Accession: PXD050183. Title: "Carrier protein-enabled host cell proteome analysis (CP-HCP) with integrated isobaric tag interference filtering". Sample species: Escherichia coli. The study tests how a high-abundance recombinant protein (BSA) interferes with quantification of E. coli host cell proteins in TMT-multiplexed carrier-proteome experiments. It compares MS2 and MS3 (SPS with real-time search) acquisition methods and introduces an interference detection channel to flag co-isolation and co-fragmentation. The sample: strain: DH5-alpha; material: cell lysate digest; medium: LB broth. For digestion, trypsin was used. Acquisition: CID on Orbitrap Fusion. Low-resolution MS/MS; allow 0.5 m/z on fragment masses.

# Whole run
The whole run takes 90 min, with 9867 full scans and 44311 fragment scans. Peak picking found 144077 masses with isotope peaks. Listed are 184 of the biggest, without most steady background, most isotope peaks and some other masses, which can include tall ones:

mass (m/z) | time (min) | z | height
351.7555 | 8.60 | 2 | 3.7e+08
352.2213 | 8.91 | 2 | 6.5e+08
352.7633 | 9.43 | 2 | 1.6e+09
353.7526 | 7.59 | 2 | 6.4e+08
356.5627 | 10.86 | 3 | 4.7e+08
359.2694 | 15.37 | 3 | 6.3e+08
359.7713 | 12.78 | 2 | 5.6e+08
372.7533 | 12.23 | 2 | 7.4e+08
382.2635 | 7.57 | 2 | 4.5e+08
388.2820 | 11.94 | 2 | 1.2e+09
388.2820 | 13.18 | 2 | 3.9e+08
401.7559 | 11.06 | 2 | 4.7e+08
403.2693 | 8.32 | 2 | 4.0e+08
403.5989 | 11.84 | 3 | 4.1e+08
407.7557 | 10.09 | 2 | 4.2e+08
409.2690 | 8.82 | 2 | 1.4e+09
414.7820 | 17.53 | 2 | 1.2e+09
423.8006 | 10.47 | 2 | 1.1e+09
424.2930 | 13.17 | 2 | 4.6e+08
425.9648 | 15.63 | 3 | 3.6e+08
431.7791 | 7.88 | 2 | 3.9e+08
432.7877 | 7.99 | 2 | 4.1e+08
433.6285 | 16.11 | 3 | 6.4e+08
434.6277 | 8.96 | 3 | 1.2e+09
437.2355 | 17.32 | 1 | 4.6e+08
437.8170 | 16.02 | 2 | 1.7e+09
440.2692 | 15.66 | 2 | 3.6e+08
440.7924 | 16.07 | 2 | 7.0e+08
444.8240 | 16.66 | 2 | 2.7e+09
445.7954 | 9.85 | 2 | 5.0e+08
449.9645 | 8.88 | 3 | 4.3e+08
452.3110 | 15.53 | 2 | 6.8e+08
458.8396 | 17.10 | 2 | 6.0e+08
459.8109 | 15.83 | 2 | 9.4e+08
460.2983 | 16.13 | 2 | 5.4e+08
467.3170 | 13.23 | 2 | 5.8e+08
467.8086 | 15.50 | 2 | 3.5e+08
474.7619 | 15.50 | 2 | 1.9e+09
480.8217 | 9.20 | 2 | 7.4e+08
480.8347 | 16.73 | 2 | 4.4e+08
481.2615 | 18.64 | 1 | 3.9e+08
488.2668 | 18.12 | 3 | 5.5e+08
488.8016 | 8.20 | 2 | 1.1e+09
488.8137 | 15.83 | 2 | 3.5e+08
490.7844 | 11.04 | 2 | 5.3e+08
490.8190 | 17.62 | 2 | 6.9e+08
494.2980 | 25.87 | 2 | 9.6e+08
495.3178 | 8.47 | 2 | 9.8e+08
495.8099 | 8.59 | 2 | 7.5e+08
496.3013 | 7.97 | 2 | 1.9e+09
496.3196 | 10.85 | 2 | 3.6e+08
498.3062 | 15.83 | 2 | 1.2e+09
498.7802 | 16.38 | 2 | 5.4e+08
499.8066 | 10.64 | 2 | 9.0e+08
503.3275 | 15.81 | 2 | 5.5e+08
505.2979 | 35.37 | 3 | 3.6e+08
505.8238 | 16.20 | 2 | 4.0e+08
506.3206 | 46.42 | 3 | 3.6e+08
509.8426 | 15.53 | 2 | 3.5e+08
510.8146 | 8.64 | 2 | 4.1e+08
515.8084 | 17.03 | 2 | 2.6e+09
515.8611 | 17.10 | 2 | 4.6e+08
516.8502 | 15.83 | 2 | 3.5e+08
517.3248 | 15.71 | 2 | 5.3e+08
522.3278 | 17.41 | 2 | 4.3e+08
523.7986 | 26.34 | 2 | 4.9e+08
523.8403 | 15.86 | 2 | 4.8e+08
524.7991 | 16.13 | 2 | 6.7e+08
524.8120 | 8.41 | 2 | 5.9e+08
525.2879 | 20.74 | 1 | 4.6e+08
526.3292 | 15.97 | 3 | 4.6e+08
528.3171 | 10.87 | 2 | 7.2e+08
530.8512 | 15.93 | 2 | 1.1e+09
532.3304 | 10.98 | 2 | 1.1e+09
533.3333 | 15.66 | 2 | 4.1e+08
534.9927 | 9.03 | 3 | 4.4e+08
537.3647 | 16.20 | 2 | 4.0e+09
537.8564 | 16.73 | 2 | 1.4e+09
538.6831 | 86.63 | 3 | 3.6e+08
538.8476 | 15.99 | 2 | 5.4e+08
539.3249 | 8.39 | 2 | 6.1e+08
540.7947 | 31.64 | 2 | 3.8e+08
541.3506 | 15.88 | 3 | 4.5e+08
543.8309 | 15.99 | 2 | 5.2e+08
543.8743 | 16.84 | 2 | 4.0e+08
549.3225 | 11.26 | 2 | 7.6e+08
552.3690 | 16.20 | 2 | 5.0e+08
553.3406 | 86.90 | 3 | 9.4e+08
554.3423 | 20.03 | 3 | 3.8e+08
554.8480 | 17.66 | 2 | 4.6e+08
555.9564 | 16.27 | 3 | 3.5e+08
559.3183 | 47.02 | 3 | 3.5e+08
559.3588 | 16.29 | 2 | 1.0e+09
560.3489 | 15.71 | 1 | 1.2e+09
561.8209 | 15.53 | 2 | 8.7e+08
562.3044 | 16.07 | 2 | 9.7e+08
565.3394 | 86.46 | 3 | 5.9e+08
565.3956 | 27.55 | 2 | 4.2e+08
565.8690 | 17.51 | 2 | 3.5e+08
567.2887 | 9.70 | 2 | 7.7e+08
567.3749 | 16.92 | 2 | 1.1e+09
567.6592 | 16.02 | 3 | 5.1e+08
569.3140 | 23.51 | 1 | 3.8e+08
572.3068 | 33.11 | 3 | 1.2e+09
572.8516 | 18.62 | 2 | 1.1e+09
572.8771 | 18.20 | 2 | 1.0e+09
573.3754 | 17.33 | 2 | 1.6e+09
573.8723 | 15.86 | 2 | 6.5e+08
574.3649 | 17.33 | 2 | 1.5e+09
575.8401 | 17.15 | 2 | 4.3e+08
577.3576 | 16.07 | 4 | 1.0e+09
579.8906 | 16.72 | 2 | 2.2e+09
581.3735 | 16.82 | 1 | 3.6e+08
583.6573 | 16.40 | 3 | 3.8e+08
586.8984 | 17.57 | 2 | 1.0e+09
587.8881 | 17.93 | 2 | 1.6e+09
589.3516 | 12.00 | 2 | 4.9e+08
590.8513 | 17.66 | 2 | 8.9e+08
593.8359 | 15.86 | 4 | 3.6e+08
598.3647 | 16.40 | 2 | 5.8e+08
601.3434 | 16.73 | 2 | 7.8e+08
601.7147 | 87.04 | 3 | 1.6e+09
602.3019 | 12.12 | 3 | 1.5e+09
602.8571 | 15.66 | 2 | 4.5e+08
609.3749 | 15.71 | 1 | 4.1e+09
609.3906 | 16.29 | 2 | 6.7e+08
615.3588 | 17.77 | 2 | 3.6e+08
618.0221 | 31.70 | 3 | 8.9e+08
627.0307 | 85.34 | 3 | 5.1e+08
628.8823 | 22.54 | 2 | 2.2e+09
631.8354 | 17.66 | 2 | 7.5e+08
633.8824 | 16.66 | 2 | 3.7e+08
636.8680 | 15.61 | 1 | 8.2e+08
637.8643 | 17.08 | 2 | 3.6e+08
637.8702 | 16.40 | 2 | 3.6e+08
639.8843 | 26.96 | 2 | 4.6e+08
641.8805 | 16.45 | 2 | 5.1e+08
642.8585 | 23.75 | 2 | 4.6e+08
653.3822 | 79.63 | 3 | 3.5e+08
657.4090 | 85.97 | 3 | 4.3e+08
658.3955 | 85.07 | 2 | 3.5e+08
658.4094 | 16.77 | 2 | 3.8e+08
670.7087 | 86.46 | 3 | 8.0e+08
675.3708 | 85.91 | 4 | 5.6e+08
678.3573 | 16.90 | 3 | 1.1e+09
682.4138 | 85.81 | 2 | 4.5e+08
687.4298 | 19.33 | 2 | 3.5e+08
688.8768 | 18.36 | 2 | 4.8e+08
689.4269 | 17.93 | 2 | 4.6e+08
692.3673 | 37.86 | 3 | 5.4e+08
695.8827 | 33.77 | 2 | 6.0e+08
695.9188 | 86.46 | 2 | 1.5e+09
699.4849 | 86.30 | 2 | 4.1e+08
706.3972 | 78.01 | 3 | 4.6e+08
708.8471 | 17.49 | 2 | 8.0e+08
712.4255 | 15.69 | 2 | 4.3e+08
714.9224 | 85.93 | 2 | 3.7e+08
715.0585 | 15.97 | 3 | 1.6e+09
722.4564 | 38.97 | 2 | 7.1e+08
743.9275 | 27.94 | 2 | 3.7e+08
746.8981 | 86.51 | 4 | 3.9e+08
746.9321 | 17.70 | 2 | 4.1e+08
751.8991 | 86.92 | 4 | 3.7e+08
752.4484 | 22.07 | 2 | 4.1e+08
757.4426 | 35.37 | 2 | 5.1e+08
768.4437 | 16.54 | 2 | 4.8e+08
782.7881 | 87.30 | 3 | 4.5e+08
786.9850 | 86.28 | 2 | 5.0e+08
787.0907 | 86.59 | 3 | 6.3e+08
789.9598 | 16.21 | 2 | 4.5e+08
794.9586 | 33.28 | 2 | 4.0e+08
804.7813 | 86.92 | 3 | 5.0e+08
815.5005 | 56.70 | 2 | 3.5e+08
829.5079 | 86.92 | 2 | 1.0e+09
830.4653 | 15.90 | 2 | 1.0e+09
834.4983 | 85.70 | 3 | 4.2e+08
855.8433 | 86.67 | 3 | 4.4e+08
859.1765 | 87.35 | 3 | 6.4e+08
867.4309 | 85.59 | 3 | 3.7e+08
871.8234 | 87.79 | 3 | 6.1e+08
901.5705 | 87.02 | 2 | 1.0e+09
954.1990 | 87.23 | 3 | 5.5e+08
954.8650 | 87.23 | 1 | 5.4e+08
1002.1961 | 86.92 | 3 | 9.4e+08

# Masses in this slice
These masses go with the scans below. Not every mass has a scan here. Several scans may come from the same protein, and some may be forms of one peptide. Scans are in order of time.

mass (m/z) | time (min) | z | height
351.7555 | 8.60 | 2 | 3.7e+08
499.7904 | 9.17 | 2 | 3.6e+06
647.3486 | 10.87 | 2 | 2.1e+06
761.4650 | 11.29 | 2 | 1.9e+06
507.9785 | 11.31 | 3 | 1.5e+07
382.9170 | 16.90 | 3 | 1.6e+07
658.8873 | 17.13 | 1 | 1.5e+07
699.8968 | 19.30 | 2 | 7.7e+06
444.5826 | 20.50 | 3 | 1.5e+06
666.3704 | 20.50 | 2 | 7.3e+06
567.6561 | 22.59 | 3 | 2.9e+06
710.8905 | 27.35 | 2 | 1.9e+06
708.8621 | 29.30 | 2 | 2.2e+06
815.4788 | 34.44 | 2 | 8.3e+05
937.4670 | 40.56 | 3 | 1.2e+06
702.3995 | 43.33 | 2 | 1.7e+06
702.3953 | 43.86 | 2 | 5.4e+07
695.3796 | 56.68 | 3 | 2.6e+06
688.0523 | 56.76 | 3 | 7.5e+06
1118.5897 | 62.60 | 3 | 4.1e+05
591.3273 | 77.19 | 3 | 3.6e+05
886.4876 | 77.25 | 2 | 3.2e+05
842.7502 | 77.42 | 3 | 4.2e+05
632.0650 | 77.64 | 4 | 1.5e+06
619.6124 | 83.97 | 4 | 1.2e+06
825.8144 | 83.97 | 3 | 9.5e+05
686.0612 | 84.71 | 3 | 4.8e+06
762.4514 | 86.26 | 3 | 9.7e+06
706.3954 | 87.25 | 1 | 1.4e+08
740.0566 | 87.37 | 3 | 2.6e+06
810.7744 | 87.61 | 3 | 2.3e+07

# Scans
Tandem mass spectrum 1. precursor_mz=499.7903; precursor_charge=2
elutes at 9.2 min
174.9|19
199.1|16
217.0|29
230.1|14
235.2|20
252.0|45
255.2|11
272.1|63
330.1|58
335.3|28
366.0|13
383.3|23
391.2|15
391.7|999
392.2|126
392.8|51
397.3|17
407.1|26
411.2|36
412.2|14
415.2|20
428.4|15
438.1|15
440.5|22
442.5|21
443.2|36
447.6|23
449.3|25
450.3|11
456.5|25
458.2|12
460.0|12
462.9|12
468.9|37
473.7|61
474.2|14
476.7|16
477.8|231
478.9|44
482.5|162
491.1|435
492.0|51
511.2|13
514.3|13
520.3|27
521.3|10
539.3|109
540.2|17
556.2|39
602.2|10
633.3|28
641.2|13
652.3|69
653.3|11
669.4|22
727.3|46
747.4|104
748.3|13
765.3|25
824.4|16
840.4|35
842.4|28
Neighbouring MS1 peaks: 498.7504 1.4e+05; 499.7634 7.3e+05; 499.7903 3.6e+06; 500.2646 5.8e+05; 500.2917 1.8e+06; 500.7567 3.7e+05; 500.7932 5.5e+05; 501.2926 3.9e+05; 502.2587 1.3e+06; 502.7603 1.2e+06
Peptide matches: no reliable match

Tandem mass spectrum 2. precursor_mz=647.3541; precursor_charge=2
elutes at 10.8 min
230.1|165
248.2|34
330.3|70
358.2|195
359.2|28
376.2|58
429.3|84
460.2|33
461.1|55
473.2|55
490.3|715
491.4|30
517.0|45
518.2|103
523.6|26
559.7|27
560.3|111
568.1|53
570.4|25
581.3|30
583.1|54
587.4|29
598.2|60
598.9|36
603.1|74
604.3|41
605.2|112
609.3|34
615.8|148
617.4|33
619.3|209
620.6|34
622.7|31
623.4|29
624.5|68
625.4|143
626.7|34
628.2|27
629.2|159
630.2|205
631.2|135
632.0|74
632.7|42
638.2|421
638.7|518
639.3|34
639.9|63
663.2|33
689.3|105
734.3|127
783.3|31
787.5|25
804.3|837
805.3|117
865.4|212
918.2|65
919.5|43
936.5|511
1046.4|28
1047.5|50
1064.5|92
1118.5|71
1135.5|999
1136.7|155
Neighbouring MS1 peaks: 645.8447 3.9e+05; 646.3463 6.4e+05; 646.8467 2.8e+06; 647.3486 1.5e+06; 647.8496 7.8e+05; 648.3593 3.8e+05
Peptide matches:
1) [TMT6plex]-QAMEDNK[TMT6plex] [high, 99%]
Protein: Peptide chain release factor 2 (prfB, P66024)
Fragment assignments: a1 = 330.3; b1 = 358.2; y1 = 376.2; b2 = 429.3; y2-NH3 = 473.2; y2 = 490.3; y2 13C = 491.4; b3 = 560.3; y3-H2O = 587.4; y3 = 605.2; precursor-H2O++ = 638.7; b4 = 689.3; y4 = 734.3; b5 = 804.3; b5 13C = 805.3; y5 = 865.4; y6 = 936.5

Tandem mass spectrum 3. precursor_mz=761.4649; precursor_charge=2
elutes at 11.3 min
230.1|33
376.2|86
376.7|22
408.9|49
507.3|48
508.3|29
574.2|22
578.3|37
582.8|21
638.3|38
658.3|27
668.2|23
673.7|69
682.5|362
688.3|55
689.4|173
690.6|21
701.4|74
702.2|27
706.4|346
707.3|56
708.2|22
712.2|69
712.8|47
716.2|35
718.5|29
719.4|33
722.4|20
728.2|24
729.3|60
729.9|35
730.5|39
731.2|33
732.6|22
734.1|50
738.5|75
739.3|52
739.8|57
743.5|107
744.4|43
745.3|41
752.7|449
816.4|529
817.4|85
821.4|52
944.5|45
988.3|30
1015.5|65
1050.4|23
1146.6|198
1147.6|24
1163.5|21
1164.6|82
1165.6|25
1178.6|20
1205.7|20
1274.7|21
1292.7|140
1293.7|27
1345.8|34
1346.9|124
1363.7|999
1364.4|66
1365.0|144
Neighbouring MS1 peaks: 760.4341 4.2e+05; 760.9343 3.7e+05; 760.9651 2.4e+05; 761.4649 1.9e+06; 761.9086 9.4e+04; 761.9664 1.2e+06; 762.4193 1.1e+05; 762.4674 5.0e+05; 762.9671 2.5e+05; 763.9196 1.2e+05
Peptide matches:
1) [TMT6plex]-NK[TMT6plex]DQAMK[TMT6plex] [high, 99%]
Protein: Peptide chain release factor 2 (prfB, P66024)
Fragment assignments: y1 = 376.2; y2 = 507.3; y3 = 578.3; y4-H2O = 688.3; y4-NH3 = 689.4; y4-NH3 13C = 690.6; b2 = 701.4; b2 13C = 702.2; y4 = 706.4; y4 13C = 707.3; precursor-H2O++ = 752.7; b3 = 816.4; b3 13C = 817.4; y5 = 821.4; b4 = 944.5; b5 = 1015.5; b6 = 1146.6; b6 13C = 1147.6; y6 = 1178.6

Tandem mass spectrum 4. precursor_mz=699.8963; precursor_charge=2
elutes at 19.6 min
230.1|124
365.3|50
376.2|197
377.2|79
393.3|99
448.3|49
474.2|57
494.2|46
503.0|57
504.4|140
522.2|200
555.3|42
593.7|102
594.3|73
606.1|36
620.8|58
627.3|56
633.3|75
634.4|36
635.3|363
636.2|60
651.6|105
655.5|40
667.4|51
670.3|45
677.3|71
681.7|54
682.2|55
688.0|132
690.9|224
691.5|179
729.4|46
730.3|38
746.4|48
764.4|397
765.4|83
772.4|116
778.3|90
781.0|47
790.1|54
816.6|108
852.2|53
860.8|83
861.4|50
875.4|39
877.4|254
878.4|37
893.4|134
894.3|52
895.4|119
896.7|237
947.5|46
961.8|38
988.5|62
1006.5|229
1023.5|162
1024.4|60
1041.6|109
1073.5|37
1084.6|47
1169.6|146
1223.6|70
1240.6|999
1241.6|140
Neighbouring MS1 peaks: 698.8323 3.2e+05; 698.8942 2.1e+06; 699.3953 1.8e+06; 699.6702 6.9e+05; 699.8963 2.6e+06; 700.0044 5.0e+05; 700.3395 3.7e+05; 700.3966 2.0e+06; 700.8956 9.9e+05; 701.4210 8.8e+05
Peptide matches:
1) [TMT6plex]-YELEMQK[TMT6plex] [high, 99%]
Protein: Peptide chain release factor 2 (prfB, P66024)
Fragment assignments: a1 = 365.3; y1 = 376.2; b1 = 393.3; a2 = 494.2; y2 = 504.4; b2 = 522.2; b3 or y3 = 635.3; precursor-H2O++ = 690.9; y4 = 764.4; y4 13C = 765.4; y5 = 877.4; b5 = 895.4; y6-H2O = 988.5; y6 = 1006.5; b6 = 1023.5; b6 13C = 1024.4

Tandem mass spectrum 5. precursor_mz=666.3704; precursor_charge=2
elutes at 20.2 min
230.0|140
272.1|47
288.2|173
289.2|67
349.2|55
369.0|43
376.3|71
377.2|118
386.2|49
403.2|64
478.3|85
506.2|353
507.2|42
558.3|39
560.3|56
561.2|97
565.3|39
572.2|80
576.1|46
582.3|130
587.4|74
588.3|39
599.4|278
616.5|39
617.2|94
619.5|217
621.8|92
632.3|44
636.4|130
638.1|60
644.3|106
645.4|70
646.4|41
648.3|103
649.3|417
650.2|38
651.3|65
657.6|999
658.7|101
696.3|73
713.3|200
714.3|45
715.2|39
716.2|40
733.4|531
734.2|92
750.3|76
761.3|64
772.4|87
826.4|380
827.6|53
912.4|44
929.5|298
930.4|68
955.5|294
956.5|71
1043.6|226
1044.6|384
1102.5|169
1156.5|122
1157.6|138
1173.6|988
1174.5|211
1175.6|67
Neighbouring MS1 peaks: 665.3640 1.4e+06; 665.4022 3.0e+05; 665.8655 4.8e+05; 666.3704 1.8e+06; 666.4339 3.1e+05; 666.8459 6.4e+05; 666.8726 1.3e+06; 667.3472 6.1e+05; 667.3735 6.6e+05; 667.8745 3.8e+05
Peptide matches:
1) [TMT6plex]-FEINPVNNR [high, 99%]
Protein: Peptide chain release factor 2 (prfB, P66024)
Fragment assignments: y2-NH3 = 272.1; y2 = 289.2; a1 = 349.2; b1 = 377.2; y3-NH3 = 386.2; y3 = 403.2; a2 = 478.3; b2 = 506.2; b2 13C = 507.2; y5-NH3 = 582.3; y5 = 599.4; b3 = 619.5; precursor-H2O++ = 657.6; y6-NH3 = 696.3; y6 = 713.3; y6 13C = 714.3; b4 = 733.4; b4 13C = 734.2; y7 = 826.4; y7 13C = 827.6; b6-NH3 = 912.4; b6 = 929.5; b6 13C = 930.4; y8 = 955.5; y8 13C = 956.5; b7 = 1043.6; b8 = 1157.6

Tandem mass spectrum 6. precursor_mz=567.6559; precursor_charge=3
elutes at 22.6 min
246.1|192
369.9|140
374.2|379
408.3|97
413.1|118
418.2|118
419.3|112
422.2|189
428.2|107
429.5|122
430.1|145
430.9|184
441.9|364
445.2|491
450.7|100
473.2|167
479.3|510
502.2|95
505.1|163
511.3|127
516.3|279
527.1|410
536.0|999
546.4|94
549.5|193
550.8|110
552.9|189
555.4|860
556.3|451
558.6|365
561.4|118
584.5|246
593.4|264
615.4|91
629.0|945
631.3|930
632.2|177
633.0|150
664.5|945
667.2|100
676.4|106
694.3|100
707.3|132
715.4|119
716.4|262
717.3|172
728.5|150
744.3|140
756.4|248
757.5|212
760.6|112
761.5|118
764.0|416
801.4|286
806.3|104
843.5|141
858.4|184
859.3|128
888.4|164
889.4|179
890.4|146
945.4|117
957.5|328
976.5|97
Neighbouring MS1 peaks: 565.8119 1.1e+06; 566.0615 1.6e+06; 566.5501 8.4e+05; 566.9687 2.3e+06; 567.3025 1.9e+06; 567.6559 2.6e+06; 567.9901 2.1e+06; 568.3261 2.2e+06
Peptide matches:
1) [TMT6plex]-IALTQSGGLDAAQAR [high, 99%]
Protein: Protein YhjJ (yhjJ, P37648)
Fragment assignments: y2 = 246.1; y3 = 374.2; y4-NH3 = 428.2; b7-H2O++ = 441.9; y4 = 445.2; b7++ = 450.7; y10++ = 473.2; b8++ = 479.3; y5 = 516.3; b9-H2O++ = 527.1; b9++ = 536.0; b10++ = 593.4; b11++ = 629.0; y6 = 631.3; y6 13C = 632.2; b12++ = 664.5; b13++ = 728.5; y7 = 744.3; b5 = 756.4; b14++ = 764.0; y8 = 801.4; b6 = 843.5; y9 = 858.4; y9 13C = 859.3; y10 = 945.4; b8 = 957.5

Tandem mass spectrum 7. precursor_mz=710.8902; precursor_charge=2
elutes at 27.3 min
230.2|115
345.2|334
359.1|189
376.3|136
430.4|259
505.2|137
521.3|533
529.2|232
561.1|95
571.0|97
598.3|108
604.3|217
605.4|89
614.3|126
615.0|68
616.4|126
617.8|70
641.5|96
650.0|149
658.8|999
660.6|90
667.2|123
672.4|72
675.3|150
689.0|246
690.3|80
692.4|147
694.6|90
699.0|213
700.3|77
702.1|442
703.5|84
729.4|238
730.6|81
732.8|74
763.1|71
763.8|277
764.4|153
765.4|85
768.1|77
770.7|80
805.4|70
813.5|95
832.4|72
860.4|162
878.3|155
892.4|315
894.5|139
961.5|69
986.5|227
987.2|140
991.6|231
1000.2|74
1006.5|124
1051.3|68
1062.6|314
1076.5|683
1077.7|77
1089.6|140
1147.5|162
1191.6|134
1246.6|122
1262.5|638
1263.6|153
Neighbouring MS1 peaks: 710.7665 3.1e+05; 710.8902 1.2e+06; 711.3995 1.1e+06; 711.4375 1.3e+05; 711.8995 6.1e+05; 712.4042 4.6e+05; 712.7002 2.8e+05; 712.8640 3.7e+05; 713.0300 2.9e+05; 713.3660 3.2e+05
Peptide matches:
1) [TMT6plex]-EAVSIMTDAVR [high, 99%]
Protein: Protein YhjJ (yhjJ, P37648)
Fragment assignments: y3 = 345.2; b1 = 359.1; b2 = 430.4; b3 = 529.2; b4-H2O = 598.3; b4 = 616.4; y6 = 692.4; precursor-H2O++ = 702.1; b5 = 729.4; y7 = 805.4; a6 = 832.4; b6 = 860.4; y8 = 892.4; b7 = 961.5; y9 = 991.6; y10 = 1062.6; b8 = 1076.5; b8 13C = 1077.7; b9 = 1147.5; b10 = 1246.6

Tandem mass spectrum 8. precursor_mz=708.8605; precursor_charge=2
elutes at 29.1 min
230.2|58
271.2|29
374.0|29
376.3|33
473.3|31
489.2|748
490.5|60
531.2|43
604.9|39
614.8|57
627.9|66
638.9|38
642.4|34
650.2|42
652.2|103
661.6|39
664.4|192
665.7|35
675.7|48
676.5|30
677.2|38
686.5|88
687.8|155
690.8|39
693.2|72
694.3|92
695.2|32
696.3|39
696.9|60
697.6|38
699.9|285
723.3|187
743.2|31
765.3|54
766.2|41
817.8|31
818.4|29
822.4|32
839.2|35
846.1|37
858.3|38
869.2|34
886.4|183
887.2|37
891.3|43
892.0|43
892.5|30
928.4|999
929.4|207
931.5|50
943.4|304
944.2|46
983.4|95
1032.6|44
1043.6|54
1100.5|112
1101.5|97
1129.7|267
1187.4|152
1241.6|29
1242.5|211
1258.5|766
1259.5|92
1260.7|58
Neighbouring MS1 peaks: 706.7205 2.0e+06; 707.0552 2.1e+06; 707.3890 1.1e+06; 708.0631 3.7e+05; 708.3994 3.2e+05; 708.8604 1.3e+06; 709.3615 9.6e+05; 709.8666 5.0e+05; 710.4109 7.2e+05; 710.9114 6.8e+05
Peptide matches:
1) [TMT6plex]-SGDYAYGWLR [high, 99%]
Protein: Peptide chain release factor 2 (prfB, P66024)
Fragment assignments: b3 = 489.2; y4 = 531.2; b4 = 652.2; y5 = 694.3; y5 13C = 695.2; precursor-H2O++ = 699.9; b5 = 723.3; y6 = 765.3; a6 = 858.3; b6 = 886.4; b6 13C = 887.2; y7 = 928.4; y7 13C = 929.4; b7 = 943.4; b7 13C = 944.2; y9 = 1100.5; y9 13C = 1101.5; b9 = 1242.5

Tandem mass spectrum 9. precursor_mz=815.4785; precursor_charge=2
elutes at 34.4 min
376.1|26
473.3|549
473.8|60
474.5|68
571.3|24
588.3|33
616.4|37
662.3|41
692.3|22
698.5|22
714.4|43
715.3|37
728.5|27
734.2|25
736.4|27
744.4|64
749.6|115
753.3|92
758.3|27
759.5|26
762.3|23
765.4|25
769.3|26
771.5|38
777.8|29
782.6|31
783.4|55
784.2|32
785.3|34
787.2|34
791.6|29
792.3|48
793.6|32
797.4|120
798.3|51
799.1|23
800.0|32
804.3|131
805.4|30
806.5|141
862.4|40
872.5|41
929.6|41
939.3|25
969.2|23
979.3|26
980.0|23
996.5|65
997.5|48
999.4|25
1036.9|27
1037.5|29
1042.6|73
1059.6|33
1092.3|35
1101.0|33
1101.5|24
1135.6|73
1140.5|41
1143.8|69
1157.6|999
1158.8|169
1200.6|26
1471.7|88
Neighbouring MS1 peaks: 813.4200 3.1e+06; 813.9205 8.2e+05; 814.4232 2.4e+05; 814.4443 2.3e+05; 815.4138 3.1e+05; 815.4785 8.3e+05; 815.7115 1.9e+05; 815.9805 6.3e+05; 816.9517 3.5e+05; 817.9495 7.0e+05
Peptide matches:
1) [TMT6plex]-SLWQQGIDPK[TMT6plex] [high, 99%]
Protein: Protein YhjJ (yhjJ, P37648)
Fragment assignments: y2 = 473.3; y3-NH3 = 571.3; b3 = 616.4; b4 = 744.4; precursor-H2O++ = 806.5; b5 = 872.5; b6 = 929.6; y7-H2O = 996.5; b7 = 1042.6; b8-NH3 = 1140.5; b8 = 1157.6; b8 13C = 1158.8; y8 = 1200.6

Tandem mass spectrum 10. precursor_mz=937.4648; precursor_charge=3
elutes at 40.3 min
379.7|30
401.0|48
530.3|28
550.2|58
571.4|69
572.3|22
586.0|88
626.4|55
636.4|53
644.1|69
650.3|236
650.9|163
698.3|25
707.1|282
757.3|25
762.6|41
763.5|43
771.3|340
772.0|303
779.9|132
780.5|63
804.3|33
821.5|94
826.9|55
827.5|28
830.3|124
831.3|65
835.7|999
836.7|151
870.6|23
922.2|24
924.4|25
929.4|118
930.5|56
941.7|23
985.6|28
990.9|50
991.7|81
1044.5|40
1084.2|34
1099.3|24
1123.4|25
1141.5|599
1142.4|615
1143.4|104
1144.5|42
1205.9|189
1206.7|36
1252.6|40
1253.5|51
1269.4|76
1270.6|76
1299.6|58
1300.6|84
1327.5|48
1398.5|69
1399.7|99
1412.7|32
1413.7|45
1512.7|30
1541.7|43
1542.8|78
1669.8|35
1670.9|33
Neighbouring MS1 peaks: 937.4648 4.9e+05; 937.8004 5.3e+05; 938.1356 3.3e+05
Peptide matches:
1) [TMT6plex]-ERLEEVNAELEQPDVWNEPER [high, 99%]
Protein: Peptide chain release factor 2 (prfB, P66024)
Fragment assignments: y3 = 401.0; b7++ = 550.2; b8++ = 586.0; y5 = 644.1; b9++ = 650.3; b10++ = 707.1; b4 = 757.3; b11++ = 771.3; y6 = 830.3; y6 13C = 831.3; b12++ = 835.7; y7 = 929.4; y7 13C = 930.5; b6 = 985.6; b15++ = 990.9; y8 = 1044.5; y9-H2O = 1123.4; y9 = 1141.5; b18++ = 1205.9; y10 = 1269.4; y10 13C = 1270.6; b9 = 1299.6; y11 = 1398.5; b10 = 1412.7; b11 = 1541.7; b12 = 1669.8; b12 13C = 1670.9

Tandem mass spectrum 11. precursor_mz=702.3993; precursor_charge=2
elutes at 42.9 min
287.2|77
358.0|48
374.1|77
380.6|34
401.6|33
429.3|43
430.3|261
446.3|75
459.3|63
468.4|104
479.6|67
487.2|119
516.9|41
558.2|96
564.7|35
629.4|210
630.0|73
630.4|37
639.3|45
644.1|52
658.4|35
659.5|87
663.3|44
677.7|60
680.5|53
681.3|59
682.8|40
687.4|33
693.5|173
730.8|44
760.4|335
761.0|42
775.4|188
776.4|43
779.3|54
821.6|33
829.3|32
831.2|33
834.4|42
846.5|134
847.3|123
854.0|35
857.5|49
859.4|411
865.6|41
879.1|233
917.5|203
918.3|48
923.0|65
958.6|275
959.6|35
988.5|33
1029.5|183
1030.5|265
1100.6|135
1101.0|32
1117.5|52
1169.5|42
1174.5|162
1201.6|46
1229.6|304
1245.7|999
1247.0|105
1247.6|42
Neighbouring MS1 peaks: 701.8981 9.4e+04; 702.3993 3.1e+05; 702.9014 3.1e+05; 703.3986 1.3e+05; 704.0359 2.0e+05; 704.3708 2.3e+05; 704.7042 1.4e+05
Peptide matches:
1) [TMT6plex]-GSLAAMVVAAER [high, 99%]
Protein: Succinyl-diaminopimelate desuccinylase (dapE, Q8XBE0)
Fragment assignments: b1 = 287.2; b2 = 374.1; y4 = 446.3; b3 = 487.2; b4 = 558.2; b5 = 629.4; precursor-H2O++ = 693.5; b6 = 760.4; y7 = 775.4; y7 13C = 776.4; y8 = 846.5; b7 = 859.4; y9 = 917.5; y9 13C = 918.3; b8 = 958.6; b8 13C = 959.6; b9 = 1029.5; y10 = 1030.5; b10 = 1100.6; y11 = 1117.5; a11 = 1201.6; b11 = 1229.6

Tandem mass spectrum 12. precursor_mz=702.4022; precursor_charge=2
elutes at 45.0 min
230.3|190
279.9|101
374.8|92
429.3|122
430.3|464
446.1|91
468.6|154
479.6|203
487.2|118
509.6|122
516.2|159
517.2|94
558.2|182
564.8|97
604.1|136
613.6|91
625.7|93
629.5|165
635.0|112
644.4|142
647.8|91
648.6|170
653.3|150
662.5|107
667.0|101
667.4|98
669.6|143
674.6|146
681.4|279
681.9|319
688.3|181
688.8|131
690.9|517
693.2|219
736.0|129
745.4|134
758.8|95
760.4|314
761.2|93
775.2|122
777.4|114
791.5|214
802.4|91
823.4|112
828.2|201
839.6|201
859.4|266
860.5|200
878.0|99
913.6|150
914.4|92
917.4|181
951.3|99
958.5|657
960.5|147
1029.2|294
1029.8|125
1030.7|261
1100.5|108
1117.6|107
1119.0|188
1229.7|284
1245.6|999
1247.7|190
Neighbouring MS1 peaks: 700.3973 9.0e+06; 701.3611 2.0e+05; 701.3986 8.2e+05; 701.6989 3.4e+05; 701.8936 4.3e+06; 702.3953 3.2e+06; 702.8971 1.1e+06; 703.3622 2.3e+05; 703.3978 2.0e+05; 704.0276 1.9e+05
The same precursor as scan 11, but 2 min later. The peaks in common include that scan's b8, b10, b11, y4, y7, y9, y10 and y11.
Peptide matches:
1) [TMT6plex]-GSLAAMVVAAER [high, 99%]
Protein: Succinyl-diaminopimelate desuccinylase (dapE, Q8XBE0)
Fragment assignments: y4-NH3 = 429.3; y4 = 446.1; b3 = 487.2; b4 = 558.2; b5 = 629.5; y6 = 644.4; precursor-H2O++ = 693.2; b6 = 760.4; b6 13C = 761.2; y7 = 775.2; b7 = 859.4; y9 = 917.4; b8 = 958.5; y10 = 1030.7; b10 = 1100.5; y11 = 1117.6; b11 = 1229.7

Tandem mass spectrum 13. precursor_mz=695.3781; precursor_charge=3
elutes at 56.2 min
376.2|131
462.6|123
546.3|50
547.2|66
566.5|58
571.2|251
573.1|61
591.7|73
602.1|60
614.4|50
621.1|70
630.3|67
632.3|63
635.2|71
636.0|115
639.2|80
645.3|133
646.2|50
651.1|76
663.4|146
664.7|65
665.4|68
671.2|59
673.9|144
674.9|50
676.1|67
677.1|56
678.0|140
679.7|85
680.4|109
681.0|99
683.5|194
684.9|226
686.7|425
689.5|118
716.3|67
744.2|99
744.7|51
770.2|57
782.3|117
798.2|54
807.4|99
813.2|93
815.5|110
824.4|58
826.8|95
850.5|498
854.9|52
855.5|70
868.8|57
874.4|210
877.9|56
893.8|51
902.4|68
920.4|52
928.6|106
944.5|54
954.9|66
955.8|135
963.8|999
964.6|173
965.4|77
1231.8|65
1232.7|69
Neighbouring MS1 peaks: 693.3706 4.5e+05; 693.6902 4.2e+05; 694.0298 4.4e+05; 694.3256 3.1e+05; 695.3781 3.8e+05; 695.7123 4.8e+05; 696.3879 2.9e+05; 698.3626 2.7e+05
Peptide matches:
1) [TMT6plex]-TEIIEESEGEVAGIK[TMT6plex] plus a sodium ion in place of a proton (+21.982 Da), site not determined [fairly high, 90%]
Protein: Peptide chain release factor 2 (prfB, P66024)
Fragment assignments: y1 = 376.2; y7++ = 462.6; y3 = 546.3; y9++ = 571.2; b10++ = 684.9; b4 = 686.7; precursor-H2O+++ = 689.5; y13++ = 813.2; b5 = 815.5; y6-NH3 = 850.5; b6 = 944.5

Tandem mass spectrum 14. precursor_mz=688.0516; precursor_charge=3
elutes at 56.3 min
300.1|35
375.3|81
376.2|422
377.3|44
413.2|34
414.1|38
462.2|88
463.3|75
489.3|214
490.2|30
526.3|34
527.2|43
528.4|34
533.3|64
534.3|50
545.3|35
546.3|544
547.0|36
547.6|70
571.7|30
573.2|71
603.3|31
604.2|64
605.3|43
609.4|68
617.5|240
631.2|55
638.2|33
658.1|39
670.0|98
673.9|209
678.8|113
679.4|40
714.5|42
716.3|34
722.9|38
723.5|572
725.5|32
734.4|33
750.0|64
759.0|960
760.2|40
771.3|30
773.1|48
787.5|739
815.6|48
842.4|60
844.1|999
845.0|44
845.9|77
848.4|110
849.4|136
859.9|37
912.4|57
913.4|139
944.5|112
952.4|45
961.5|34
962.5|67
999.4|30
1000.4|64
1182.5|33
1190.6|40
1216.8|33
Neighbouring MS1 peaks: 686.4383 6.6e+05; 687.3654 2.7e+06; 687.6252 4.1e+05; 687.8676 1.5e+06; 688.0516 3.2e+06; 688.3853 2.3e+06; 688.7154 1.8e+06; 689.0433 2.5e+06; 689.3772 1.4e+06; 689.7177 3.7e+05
Against scan 13, this peptide measures about 21.98 Da lighter. Shared peaks include that scan's b6, y1 and y3. Shifted by that mass, divided by the ion's charge: scan 13's b10++ to 673.9.
Peptide matches:
1) [TMT6plex]-TEIIEESEGEVAGIK[TMT6plex] [high, 99%]
Protein: Peptide chain release factor 2 (prfB, P66024)
Fragment assignments: y1 = 376.2; y1 13C = 377.3; y2 = 489.3; y2 13C = 490.2; a3 = 545.3; y3 = 546.3; b3 = 573.2; b9++ = 609.4; y4 = 617.5; b10++ = 673.9; b11++ = 723.5; b12++ = 759.0; b13++ = 787.5; b14++ = 844.1; b6 = 944.5

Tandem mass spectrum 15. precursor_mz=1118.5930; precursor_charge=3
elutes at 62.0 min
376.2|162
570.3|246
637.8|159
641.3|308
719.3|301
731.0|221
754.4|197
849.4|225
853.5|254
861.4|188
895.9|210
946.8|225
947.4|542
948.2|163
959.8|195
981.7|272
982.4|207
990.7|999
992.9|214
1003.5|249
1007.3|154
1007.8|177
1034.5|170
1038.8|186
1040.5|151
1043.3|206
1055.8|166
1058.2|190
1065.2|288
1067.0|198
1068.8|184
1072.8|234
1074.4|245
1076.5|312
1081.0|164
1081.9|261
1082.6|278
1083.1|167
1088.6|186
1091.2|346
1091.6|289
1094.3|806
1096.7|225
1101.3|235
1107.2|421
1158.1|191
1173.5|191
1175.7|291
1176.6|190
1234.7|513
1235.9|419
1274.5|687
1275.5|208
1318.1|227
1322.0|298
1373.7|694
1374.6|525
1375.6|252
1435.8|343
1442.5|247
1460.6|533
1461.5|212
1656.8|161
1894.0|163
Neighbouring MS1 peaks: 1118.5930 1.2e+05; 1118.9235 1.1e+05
Peptide matches:
1) [TMT6plex]-AC[Carbamidomethyl]EEAAEGQVVSPVN[Deamidated]FNSPGQVVIAGHK[TMT6plex] [low, 40%]
2) [TMT6plex]-AC[Carbamidomethyl]EEAAEGQVVSPVNFNSPGQVVIAGHK[TMT6plex] isolated at M+1 [very low, 35%]
3) [TMT6plex]-AC[Carbamidomethyl]EEAAEGQVVSPVNFN[Deamidated]SPGQVVIAGHK[TMT6plex] [very low, 15%]
4) [TMT6plex]-AC[Carbamidomethyl]EEAAEGQVVSPVNFNSPGQ[Deamidated]VVIAGHK[TMT6plex] [very low, 5%]
Protein: Malonyl CoA-acyl carrier protein transacylase (fabD, P0AAI9)
Fragment assignments, taking the likeliest candidate: y1 = 376.2; y3 = 570.3; y4 = 641.3; b4 = 719.3; b12++ = 731.0; y5 = 754.4; y14++ = 849.4; y6 = 853.5; b6 = 861.4; y16++ = 947.4; y17++ or b7 = 990.7; y18++ = 1040.5; b9 = 1175.7; b9 13C = 1176.6; y10 = 1234.7; y10 13C = 1235.9; b10 = 1274.5; b10 13C = 1275.5; y24++ = 1318.1; b11 = 1373.7; b11 13C = 1374.6; y12 = 1435.8; b12 = 1460.6; b12 13C = 1461.5; b14 = 1656.8; y16 = 1894.0

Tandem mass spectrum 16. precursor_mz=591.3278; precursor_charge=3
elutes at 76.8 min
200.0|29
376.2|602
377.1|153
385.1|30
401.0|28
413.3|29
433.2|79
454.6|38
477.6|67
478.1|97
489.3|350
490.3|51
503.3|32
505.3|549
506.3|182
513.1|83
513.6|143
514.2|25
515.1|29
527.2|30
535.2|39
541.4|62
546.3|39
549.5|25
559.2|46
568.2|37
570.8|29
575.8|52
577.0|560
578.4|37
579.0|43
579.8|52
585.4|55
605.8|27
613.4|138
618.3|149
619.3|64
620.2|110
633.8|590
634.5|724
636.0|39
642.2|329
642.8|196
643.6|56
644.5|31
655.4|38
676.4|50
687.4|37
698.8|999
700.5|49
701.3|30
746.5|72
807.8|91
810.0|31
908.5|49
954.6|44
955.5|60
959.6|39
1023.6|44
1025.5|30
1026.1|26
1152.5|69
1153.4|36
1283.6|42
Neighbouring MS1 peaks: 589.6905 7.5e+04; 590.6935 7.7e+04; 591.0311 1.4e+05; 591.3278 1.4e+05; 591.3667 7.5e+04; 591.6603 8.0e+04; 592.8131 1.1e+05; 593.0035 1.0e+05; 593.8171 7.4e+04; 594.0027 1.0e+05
Peptide matches:
1) [TMT6plex]-FSTELTDEMIK[TMT6plex] [high, 99%]
Protein: Succinyl-diaminopimelate desuccinylase (dapE, Q8XBE0)
Fragment assignments: y1 = 376.2; y2 = 489.3; y2 13C = 490.3; b8++ = 577.0; y3 = 620.2; b9-H2O++ = 633.8; b9++ = 642.2; b10++ or y10++ = 698.8; b6 = 908.5; b8 = 1152.5; b8 13C = 1153.4; b9 = 1283.6

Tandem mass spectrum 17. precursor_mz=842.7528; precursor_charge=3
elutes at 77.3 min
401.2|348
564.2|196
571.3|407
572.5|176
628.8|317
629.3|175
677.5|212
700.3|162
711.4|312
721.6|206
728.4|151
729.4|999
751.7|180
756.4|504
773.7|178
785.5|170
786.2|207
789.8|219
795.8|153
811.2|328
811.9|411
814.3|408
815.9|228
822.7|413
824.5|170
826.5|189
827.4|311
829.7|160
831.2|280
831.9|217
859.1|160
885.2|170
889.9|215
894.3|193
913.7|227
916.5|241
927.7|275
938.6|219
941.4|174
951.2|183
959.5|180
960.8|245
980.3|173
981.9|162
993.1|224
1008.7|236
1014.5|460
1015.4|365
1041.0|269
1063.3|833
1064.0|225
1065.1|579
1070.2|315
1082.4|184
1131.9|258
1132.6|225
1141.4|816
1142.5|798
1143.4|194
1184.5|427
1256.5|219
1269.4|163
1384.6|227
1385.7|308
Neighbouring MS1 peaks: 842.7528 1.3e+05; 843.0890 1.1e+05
Peptide matches: not identified

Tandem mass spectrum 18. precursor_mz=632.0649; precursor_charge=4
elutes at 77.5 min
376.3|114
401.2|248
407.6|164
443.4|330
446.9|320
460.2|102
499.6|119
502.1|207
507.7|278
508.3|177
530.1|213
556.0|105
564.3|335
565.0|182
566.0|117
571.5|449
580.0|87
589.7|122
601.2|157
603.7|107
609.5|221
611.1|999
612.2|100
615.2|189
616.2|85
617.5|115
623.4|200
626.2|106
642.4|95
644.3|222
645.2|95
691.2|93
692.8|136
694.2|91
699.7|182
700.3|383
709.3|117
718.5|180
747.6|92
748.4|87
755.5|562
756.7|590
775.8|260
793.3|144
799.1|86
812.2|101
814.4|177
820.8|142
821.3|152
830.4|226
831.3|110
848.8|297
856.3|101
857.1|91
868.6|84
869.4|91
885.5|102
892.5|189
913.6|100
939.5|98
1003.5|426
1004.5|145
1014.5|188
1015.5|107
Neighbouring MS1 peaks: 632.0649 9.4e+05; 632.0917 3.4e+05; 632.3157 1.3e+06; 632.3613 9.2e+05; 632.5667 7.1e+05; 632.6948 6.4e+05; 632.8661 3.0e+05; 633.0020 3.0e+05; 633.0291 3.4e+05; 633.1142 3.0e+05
Compared with scan 10, the neutral mass is about 285.14 Da lighter. Recurring here: that scan's y3, y5 and y6. Moved by the same mass, divided by the ion's charge: scan 10's b8++ to 443.4 (b6++ here), b9 to 1014.5 (b7 here), b10++ to 564.3 (b8++ here), b12++ to 692.8 (b10++ here).
Peptide matches:
1) [TMT6plex]-LEEVNAELEQPDVWNEPER [high, 99%]
Protein: Peptide chain release factor 2 (prfB, P66024)
Fragment assignments: y3 = 401.2; b6++ = 443.4; b8++ = 564.3; y9++ = 571.5; b3 = 601.2; y5 = 644.3; y5 13C = 645.2; b10++ = 692.8; y11++ = 699.7; y12++ = 756.7; b12++ = 799.1; b5 = 814.4; y13++ = 820.8; y6 = 830.4; y6 13C = 831.3; y14++ = 856.3; b6 = 885.5; y15++ = 913.6; b7 = 1014.5; b7 13C = 1015.5

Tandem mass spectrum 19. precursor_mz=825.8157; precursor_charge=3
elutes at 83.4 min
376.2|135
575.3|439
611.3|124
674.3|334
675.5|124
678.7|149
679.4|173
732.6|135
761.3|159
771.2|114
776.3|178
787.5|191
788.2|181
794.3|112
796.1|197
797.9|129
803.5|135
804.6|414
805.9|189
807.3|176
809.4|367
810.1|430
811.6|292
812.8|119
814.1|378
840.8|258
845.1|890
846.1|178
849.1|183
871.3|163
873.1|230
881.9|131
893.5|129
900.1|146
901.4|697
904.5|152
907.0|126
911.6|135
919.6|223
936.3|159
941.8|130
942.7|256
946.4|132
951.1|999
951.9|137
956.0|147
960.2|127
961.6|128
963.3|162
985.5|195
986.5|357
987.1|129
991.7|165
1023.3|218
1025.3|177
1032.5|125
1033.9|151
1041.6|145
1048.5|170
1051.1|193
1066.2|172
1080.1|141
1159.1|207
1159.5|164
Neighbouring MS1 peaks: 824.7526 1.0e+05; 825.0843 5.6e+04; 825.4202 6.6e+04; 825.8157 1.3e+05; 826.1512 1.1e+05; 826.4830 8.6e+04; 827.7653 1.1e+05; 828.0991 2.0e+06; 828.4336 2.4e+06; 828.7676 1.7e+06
Peptide matches:
1) [TMT6plex]-DK[TMT6plex]GLPEEEFNALVAQK[TMT6plex] [high, 99%]
Protein: Protein YhjJ (yhjJ, P37648)
Fragment assignments: y1 = 376.2; y3 = 575.3; y4 = 674.3; y5 = 787.5; b10++ = 809.4; b11++ = 845.1; b12++ = 901.4; b13++ = 951.1; b14++ = 986.5; y15++ = 1066.2

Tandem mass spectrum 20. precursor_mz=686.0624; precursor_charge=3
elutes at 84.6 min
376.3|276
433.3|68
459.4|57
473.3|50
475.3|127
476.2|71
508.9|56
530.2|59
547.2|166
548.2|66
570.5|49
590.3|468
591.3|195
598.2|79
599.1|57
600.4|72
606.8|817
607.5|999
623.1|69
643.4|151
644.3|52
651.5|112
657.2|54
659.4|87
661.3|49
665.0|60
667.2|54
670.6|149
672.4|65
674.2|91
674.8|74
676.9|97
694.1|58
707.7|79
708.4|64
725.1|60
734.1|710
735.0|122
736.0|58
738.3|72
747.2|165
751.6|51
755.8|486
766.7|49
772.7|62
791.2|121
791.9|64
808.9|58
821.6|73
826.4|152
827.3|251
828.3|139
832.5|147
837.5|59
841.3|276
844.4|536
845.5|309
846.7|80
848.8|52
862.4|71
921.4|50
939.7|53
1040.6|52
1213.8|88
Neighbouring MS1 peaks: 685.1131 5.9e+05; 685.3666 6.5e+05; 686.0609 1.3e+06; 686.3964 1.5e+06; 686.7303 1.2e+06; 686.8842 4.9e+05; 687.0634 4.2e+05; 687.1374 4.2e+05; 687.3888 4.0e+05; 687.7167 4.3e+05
Peptide matches:
1) ITFNAPTVPVVNNVDVK[TMT6plex] [high, 99%]
Protein: Malonyl CoA-acyl carrier protein transacylase (fabD, P0AAI9)
Fragment assignments: y1 = 376.3; y2 = 475.3; b5-NH3 = 530.2; b5 = 547.2; b5 13C = 548.2; b11++ = 570.5; y3 = 590.3; y3 13C = 591.3; y9++ = 606.8; y4-NH3 = 672.4; b14++ = 734.1; y12++ = 755.8; y13++ = 791.2; b8-H2O = 826.4; b16++ = 841.3; b8 = 844.4; b8 13C = 845.5; y15++ = 921.4; b10 = 1040.6

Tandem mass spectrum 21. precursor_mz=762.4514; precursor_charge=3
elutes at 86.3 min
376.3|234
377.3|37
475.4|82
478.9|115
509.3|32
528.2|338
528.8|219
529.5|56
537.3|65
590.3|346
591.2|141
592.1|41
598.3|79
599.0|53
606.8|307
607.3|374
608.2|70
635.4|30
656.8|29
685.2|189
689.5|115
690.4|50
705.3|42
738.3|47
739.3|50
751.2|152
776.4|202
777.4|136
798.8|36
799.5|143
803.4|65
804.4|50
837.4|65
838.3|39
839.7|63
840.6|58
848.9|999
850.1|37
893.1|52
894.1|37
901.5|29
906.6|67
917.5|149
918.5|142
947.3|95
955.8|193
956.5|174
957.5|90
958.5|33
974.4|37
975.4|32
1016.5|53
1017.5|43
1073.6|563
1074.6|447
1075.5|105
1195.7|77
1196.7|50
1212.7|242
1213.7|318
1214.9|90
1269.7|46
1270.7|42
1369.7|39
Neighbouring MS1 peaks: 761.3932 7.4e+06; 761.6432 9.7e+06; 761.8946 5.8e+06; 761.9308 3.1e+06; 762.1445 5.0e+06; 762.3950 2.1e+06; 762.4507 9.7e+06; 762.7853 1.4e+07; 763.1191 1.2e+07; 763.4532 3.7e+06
Against scan 20, the neutral mass is about 229.17 Da heavier. Shared peaks include that scan's y1, y2 and y3. Moved by the same mass, divided by the ion's charge: scan 20's b5 to 776.4, b8 to 1073.6, b10 to 1269.7, b11++ to 685.2, b14++ to 848.9.
Peptide matches:
1) [TMT6plex]-ITFNAPTVPVVNNVDVK[TMT6plex] [high, 99%]
Protein: Malonyl CoA-acyl carrier protein transacylase (fabD, P0AAI9)
Fragment assignments: y1 = 376.3; y1 13C = 377.3; y2 = 475.4; b8-H2O++ = 528.2; b8++ = 537.3; y3 = 590.3; y9++ = 607.3; b10++ = 635.4; b11++ = 685.2; y4 = 689.5; y4 13C = 690.4; b4 = 705.3; b5 = 776.4; y5 = 803.4; b14++ = 848.9; y6 = 917.5; b16++ = 955.8; b7-H2O = 956.5; b7 = 974.4; y7 = 1016.5; y7 13C = 1017.5; b8 = 1073.6; b8 13C = 1074.6; y9-NH3 = 1195.7; y9-NH3 13C = 1196.7; y9 = 1212.7; b10 = 1269.7; b10 13C = 1270.7

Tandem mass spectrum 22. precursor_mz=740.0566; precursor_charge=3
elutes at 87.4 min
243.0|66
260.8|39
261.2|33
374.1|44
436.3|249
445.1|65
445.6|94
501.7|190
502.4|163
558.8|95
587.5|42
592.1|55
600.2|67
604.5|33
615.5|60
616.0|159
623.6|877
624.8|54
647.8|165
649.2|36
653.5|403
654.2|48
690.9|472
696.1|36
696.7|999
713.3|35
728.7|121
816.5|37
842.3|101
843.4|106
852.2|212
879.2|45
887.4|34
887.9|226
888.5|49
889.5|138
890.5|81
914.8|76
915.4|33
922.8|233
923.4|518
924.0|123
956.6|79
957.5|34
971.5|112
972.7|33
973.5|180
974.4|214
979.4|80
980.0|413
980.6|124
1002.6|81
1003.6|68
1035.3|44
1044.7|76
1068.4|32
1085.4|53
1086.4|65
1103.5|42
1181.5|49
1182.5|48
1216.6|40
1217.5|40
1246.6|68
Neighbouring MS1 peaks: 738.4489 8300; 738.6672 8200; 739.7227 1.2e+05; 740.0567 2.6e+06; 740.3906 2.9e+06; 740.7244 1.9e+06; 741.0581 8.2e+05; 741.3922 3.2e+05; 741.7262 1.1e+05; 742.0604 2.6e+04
Peptide matches:
1) [TMT6plex]-DTLTASALNEPSAMAAALEL [fairly high, 90%]
Protein: Malonyl CoA-acyl carrier protein transacylase (fabD, P0AAI9)
Fragment assignments: y2 = 261.2; b9++ = 558.8; y6 = 587.5; b10++ = 623.6; b14++ = 816.5; b15++ = 852.2; b16++ = 887.9; b7 = 889.5; b7 13C = 890.5; b17++ = 923.4; y10 = 973.5; b18++ = 979.4; b8 = 1002.6; y12 = 1216.6

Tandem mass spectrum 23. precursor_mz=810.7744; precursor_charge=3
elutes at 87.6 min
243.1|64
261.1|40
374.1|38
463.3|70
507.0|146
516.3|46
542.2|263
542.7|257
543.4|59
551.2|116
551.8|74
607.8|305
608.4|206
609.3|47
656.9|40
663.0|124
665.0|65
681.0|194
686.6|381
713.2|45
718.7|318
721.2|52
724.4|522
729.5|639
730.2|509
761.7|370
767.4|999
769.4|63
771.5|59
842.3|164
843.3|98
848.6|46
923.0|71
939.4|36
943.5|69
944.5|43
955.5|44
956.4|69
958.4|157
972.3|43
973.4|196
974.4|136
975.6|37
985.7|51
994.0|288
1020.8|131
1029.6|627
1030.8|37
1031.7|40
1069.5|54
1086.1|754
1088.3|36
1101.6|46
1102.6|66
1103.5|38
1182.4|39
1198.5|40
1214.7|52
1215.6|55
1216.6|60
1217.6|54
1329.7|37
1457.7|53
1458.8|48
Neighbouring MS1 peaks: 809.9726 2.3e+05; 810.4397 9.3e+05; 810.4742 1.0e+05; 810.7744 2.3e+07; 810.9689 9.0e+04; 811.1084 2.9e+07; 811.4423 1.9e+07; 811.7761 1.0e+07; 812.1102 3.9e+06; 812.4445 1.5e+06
Relative to scan 22, this peptide measures about 212.15 Da heavier. The peaks in common include scan 22's y2, y10 and y12. Moved by the same mass, divided by the ion's charge: scan 22's b7 to 1101.6 (b9 here), b8 to 1214.7 (b10 here), b9++ to 665.0 (b11++ here), b10++ to 729.5 (b12++ here), b15++ to 958.4 (b17++ here).
Peptide matches:
1) [TMT6plex]-IVDTLTASALNEPSAMAAALEL [fairly high, 90%]
Protein: Malonyl CoA-acyl carrier protein transacylase (fabD, P0AAI9)
Fragment assignments: y2-H2O = 243.1; y2 = 261.1; y3 = 374.1; y5 = 516.3; b10++ = 607.8; b11++ = 665.0; y7 = 718.7; b12++ = 729.5; b7 = 943.5; b7 13C = 944.5; y10-H2O = 955.5; b17++ = 958.4; y10 = 973.4; y10 13C = 974.4; b18++ = 994.0; b20++ = 1086.1; b9 = 1101.6; y11 = 1102.6; y11 13C = 1103.5; b10 = 1214.7; y12 = 1216.6; y12 13C = 1217.6; y13 = 1329.7; b12 = 1457.7; b12 13C = 1458.8

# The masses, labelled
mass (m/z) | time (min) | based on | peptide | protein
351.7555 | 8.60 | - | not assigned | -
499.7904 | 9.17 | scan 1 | not assigned | -
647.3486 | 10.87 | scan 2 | [TMT6plex]-QAMEDNK[TMT6plex] | prfB
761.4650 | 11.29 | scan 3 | [TMT6plex]-NK[TMT6plex]DQAMK[TMT6plex] | prfB
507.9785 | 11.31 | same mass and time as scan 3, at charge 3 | [TMT6plex]-NK[TMT6plex]DQAMK[TMT6plex] | prfB
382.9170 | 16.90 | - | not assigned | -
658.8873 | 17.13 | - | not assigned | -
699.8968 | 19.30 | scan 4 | [TMT6plex]-YELEMQK[TMT6plex] | prfB
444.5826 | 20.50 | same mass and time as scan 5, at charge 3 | [TMT6plex]-FEINPVNNR | prfB
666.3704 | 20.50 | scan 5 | [TMT6plex]-FEINPVNNR | prfB
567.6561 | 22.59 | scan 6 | [TMT6plex]-IALTQSGGLDAAQAR | yhjJ
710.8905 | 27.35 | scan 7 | [TMT6plex]-EAVSIMTDAVR | yhjJ
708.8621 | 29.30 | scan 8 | [TMT6plex]-SGDYAYGWLR | prfB
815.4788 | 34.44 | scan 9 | [TMT6plex]-SLWQQGIDPK[TMT6plex] | yhjJ
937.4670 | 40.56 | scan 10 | [TMT6plex]-ERLEEVNAELEQPDVWNEPER | prfB
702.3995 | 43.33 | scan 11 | [TMT6plex]-GSLAAMVVAAER | dapE
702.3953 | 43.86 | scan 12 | [TMT6plex]-GSLAAMVVAAER | dapE
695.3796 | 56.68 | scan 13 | [TMT6plex]-TEIIEESEGEVAGIK[TMT6plex] with a sodium ion in place of a proton (+21.982 Da); the site is not settled | prfB
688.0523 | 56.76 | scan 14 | [TMT6plex]-TEIIEESEGEVAGIK[TMT6plex] | prfB
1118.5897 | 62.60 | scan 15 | [TMT6plex]-AC[Carbamidomethyl]EEAAEGQVVSPVN[Deamidated]FNSPGQVVIAGHK[TMT6plex] (modification uncertain) | fabD
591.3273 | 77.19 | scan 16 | [TMT6plex]-FSTELTDEMIK[TMT6plex] | dapE
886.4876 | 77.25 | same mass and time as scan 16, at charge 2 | [TMT6plex]-FSTELTDEMIK[TMT6plex] | dapE
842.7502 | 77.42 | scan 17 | not assigned | -
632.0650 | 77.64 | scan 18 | [TMT6plex]-LEEVNAELEQPDVWNEPER | prfB
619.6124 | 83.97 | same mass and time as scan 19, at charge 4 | [TMT6plex]-DK[TMT6plex]GLPEEEFNALVAQK[TMT6plex] | yhjJ
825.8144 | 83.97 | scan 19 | [TMT6plex]-DK[TMT6plex]GLPEEEFNALVAQK[TMT6plex] | yhjJ
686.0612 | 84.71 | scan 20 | ITFNAPTVPVVNNVDVK[TMT6plex] | fabD
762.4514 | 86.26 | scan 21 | [TMT6plex]-ITFNAPTVPVVNNVDVK[TMT6plex] | fabD
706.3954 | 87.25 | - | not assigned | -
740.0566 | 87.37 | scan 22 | [TMT6plex]-DTLTASALNEPSAMAAALEL | fabD
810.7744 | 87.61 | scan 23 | [TMT6plex]-IVDTLTASALNEPSAMAAALEL | fabD

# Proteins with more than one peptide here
- Scans 2, 3, 4, 5, 8, 10, 13, 14 and 18: 8 peptides of Peptide chain release factor 2 (prfB, P66024). These scans cover residues 2-10, 32-52, 163-177, 184-193, 283-289, 296-302 and 308-314 of its 365 residues.
- Scans 6, 7, 9 and 19: 4 peptides of Protein YhjJ (yhjJ, P37648). These scans cover residues 84-108, 261-271 and 363-378 of its 498 residues.
- Scans 11, 12 and 16: 2 peptides of Succinyl-diaminopimelate desuccinylase (dapE, Q8XBE0). These scans cover residues 102-113 and 258-268 of its 375 residues.
- Scans 15, 20, 21, 22 and 23: 4 peptides of Malonyl CoA-acyl carrier protein transacylase (fabD, P0AAI9). These scans cover residues 146-173, 219-235 and 288-309 of its 309 residues.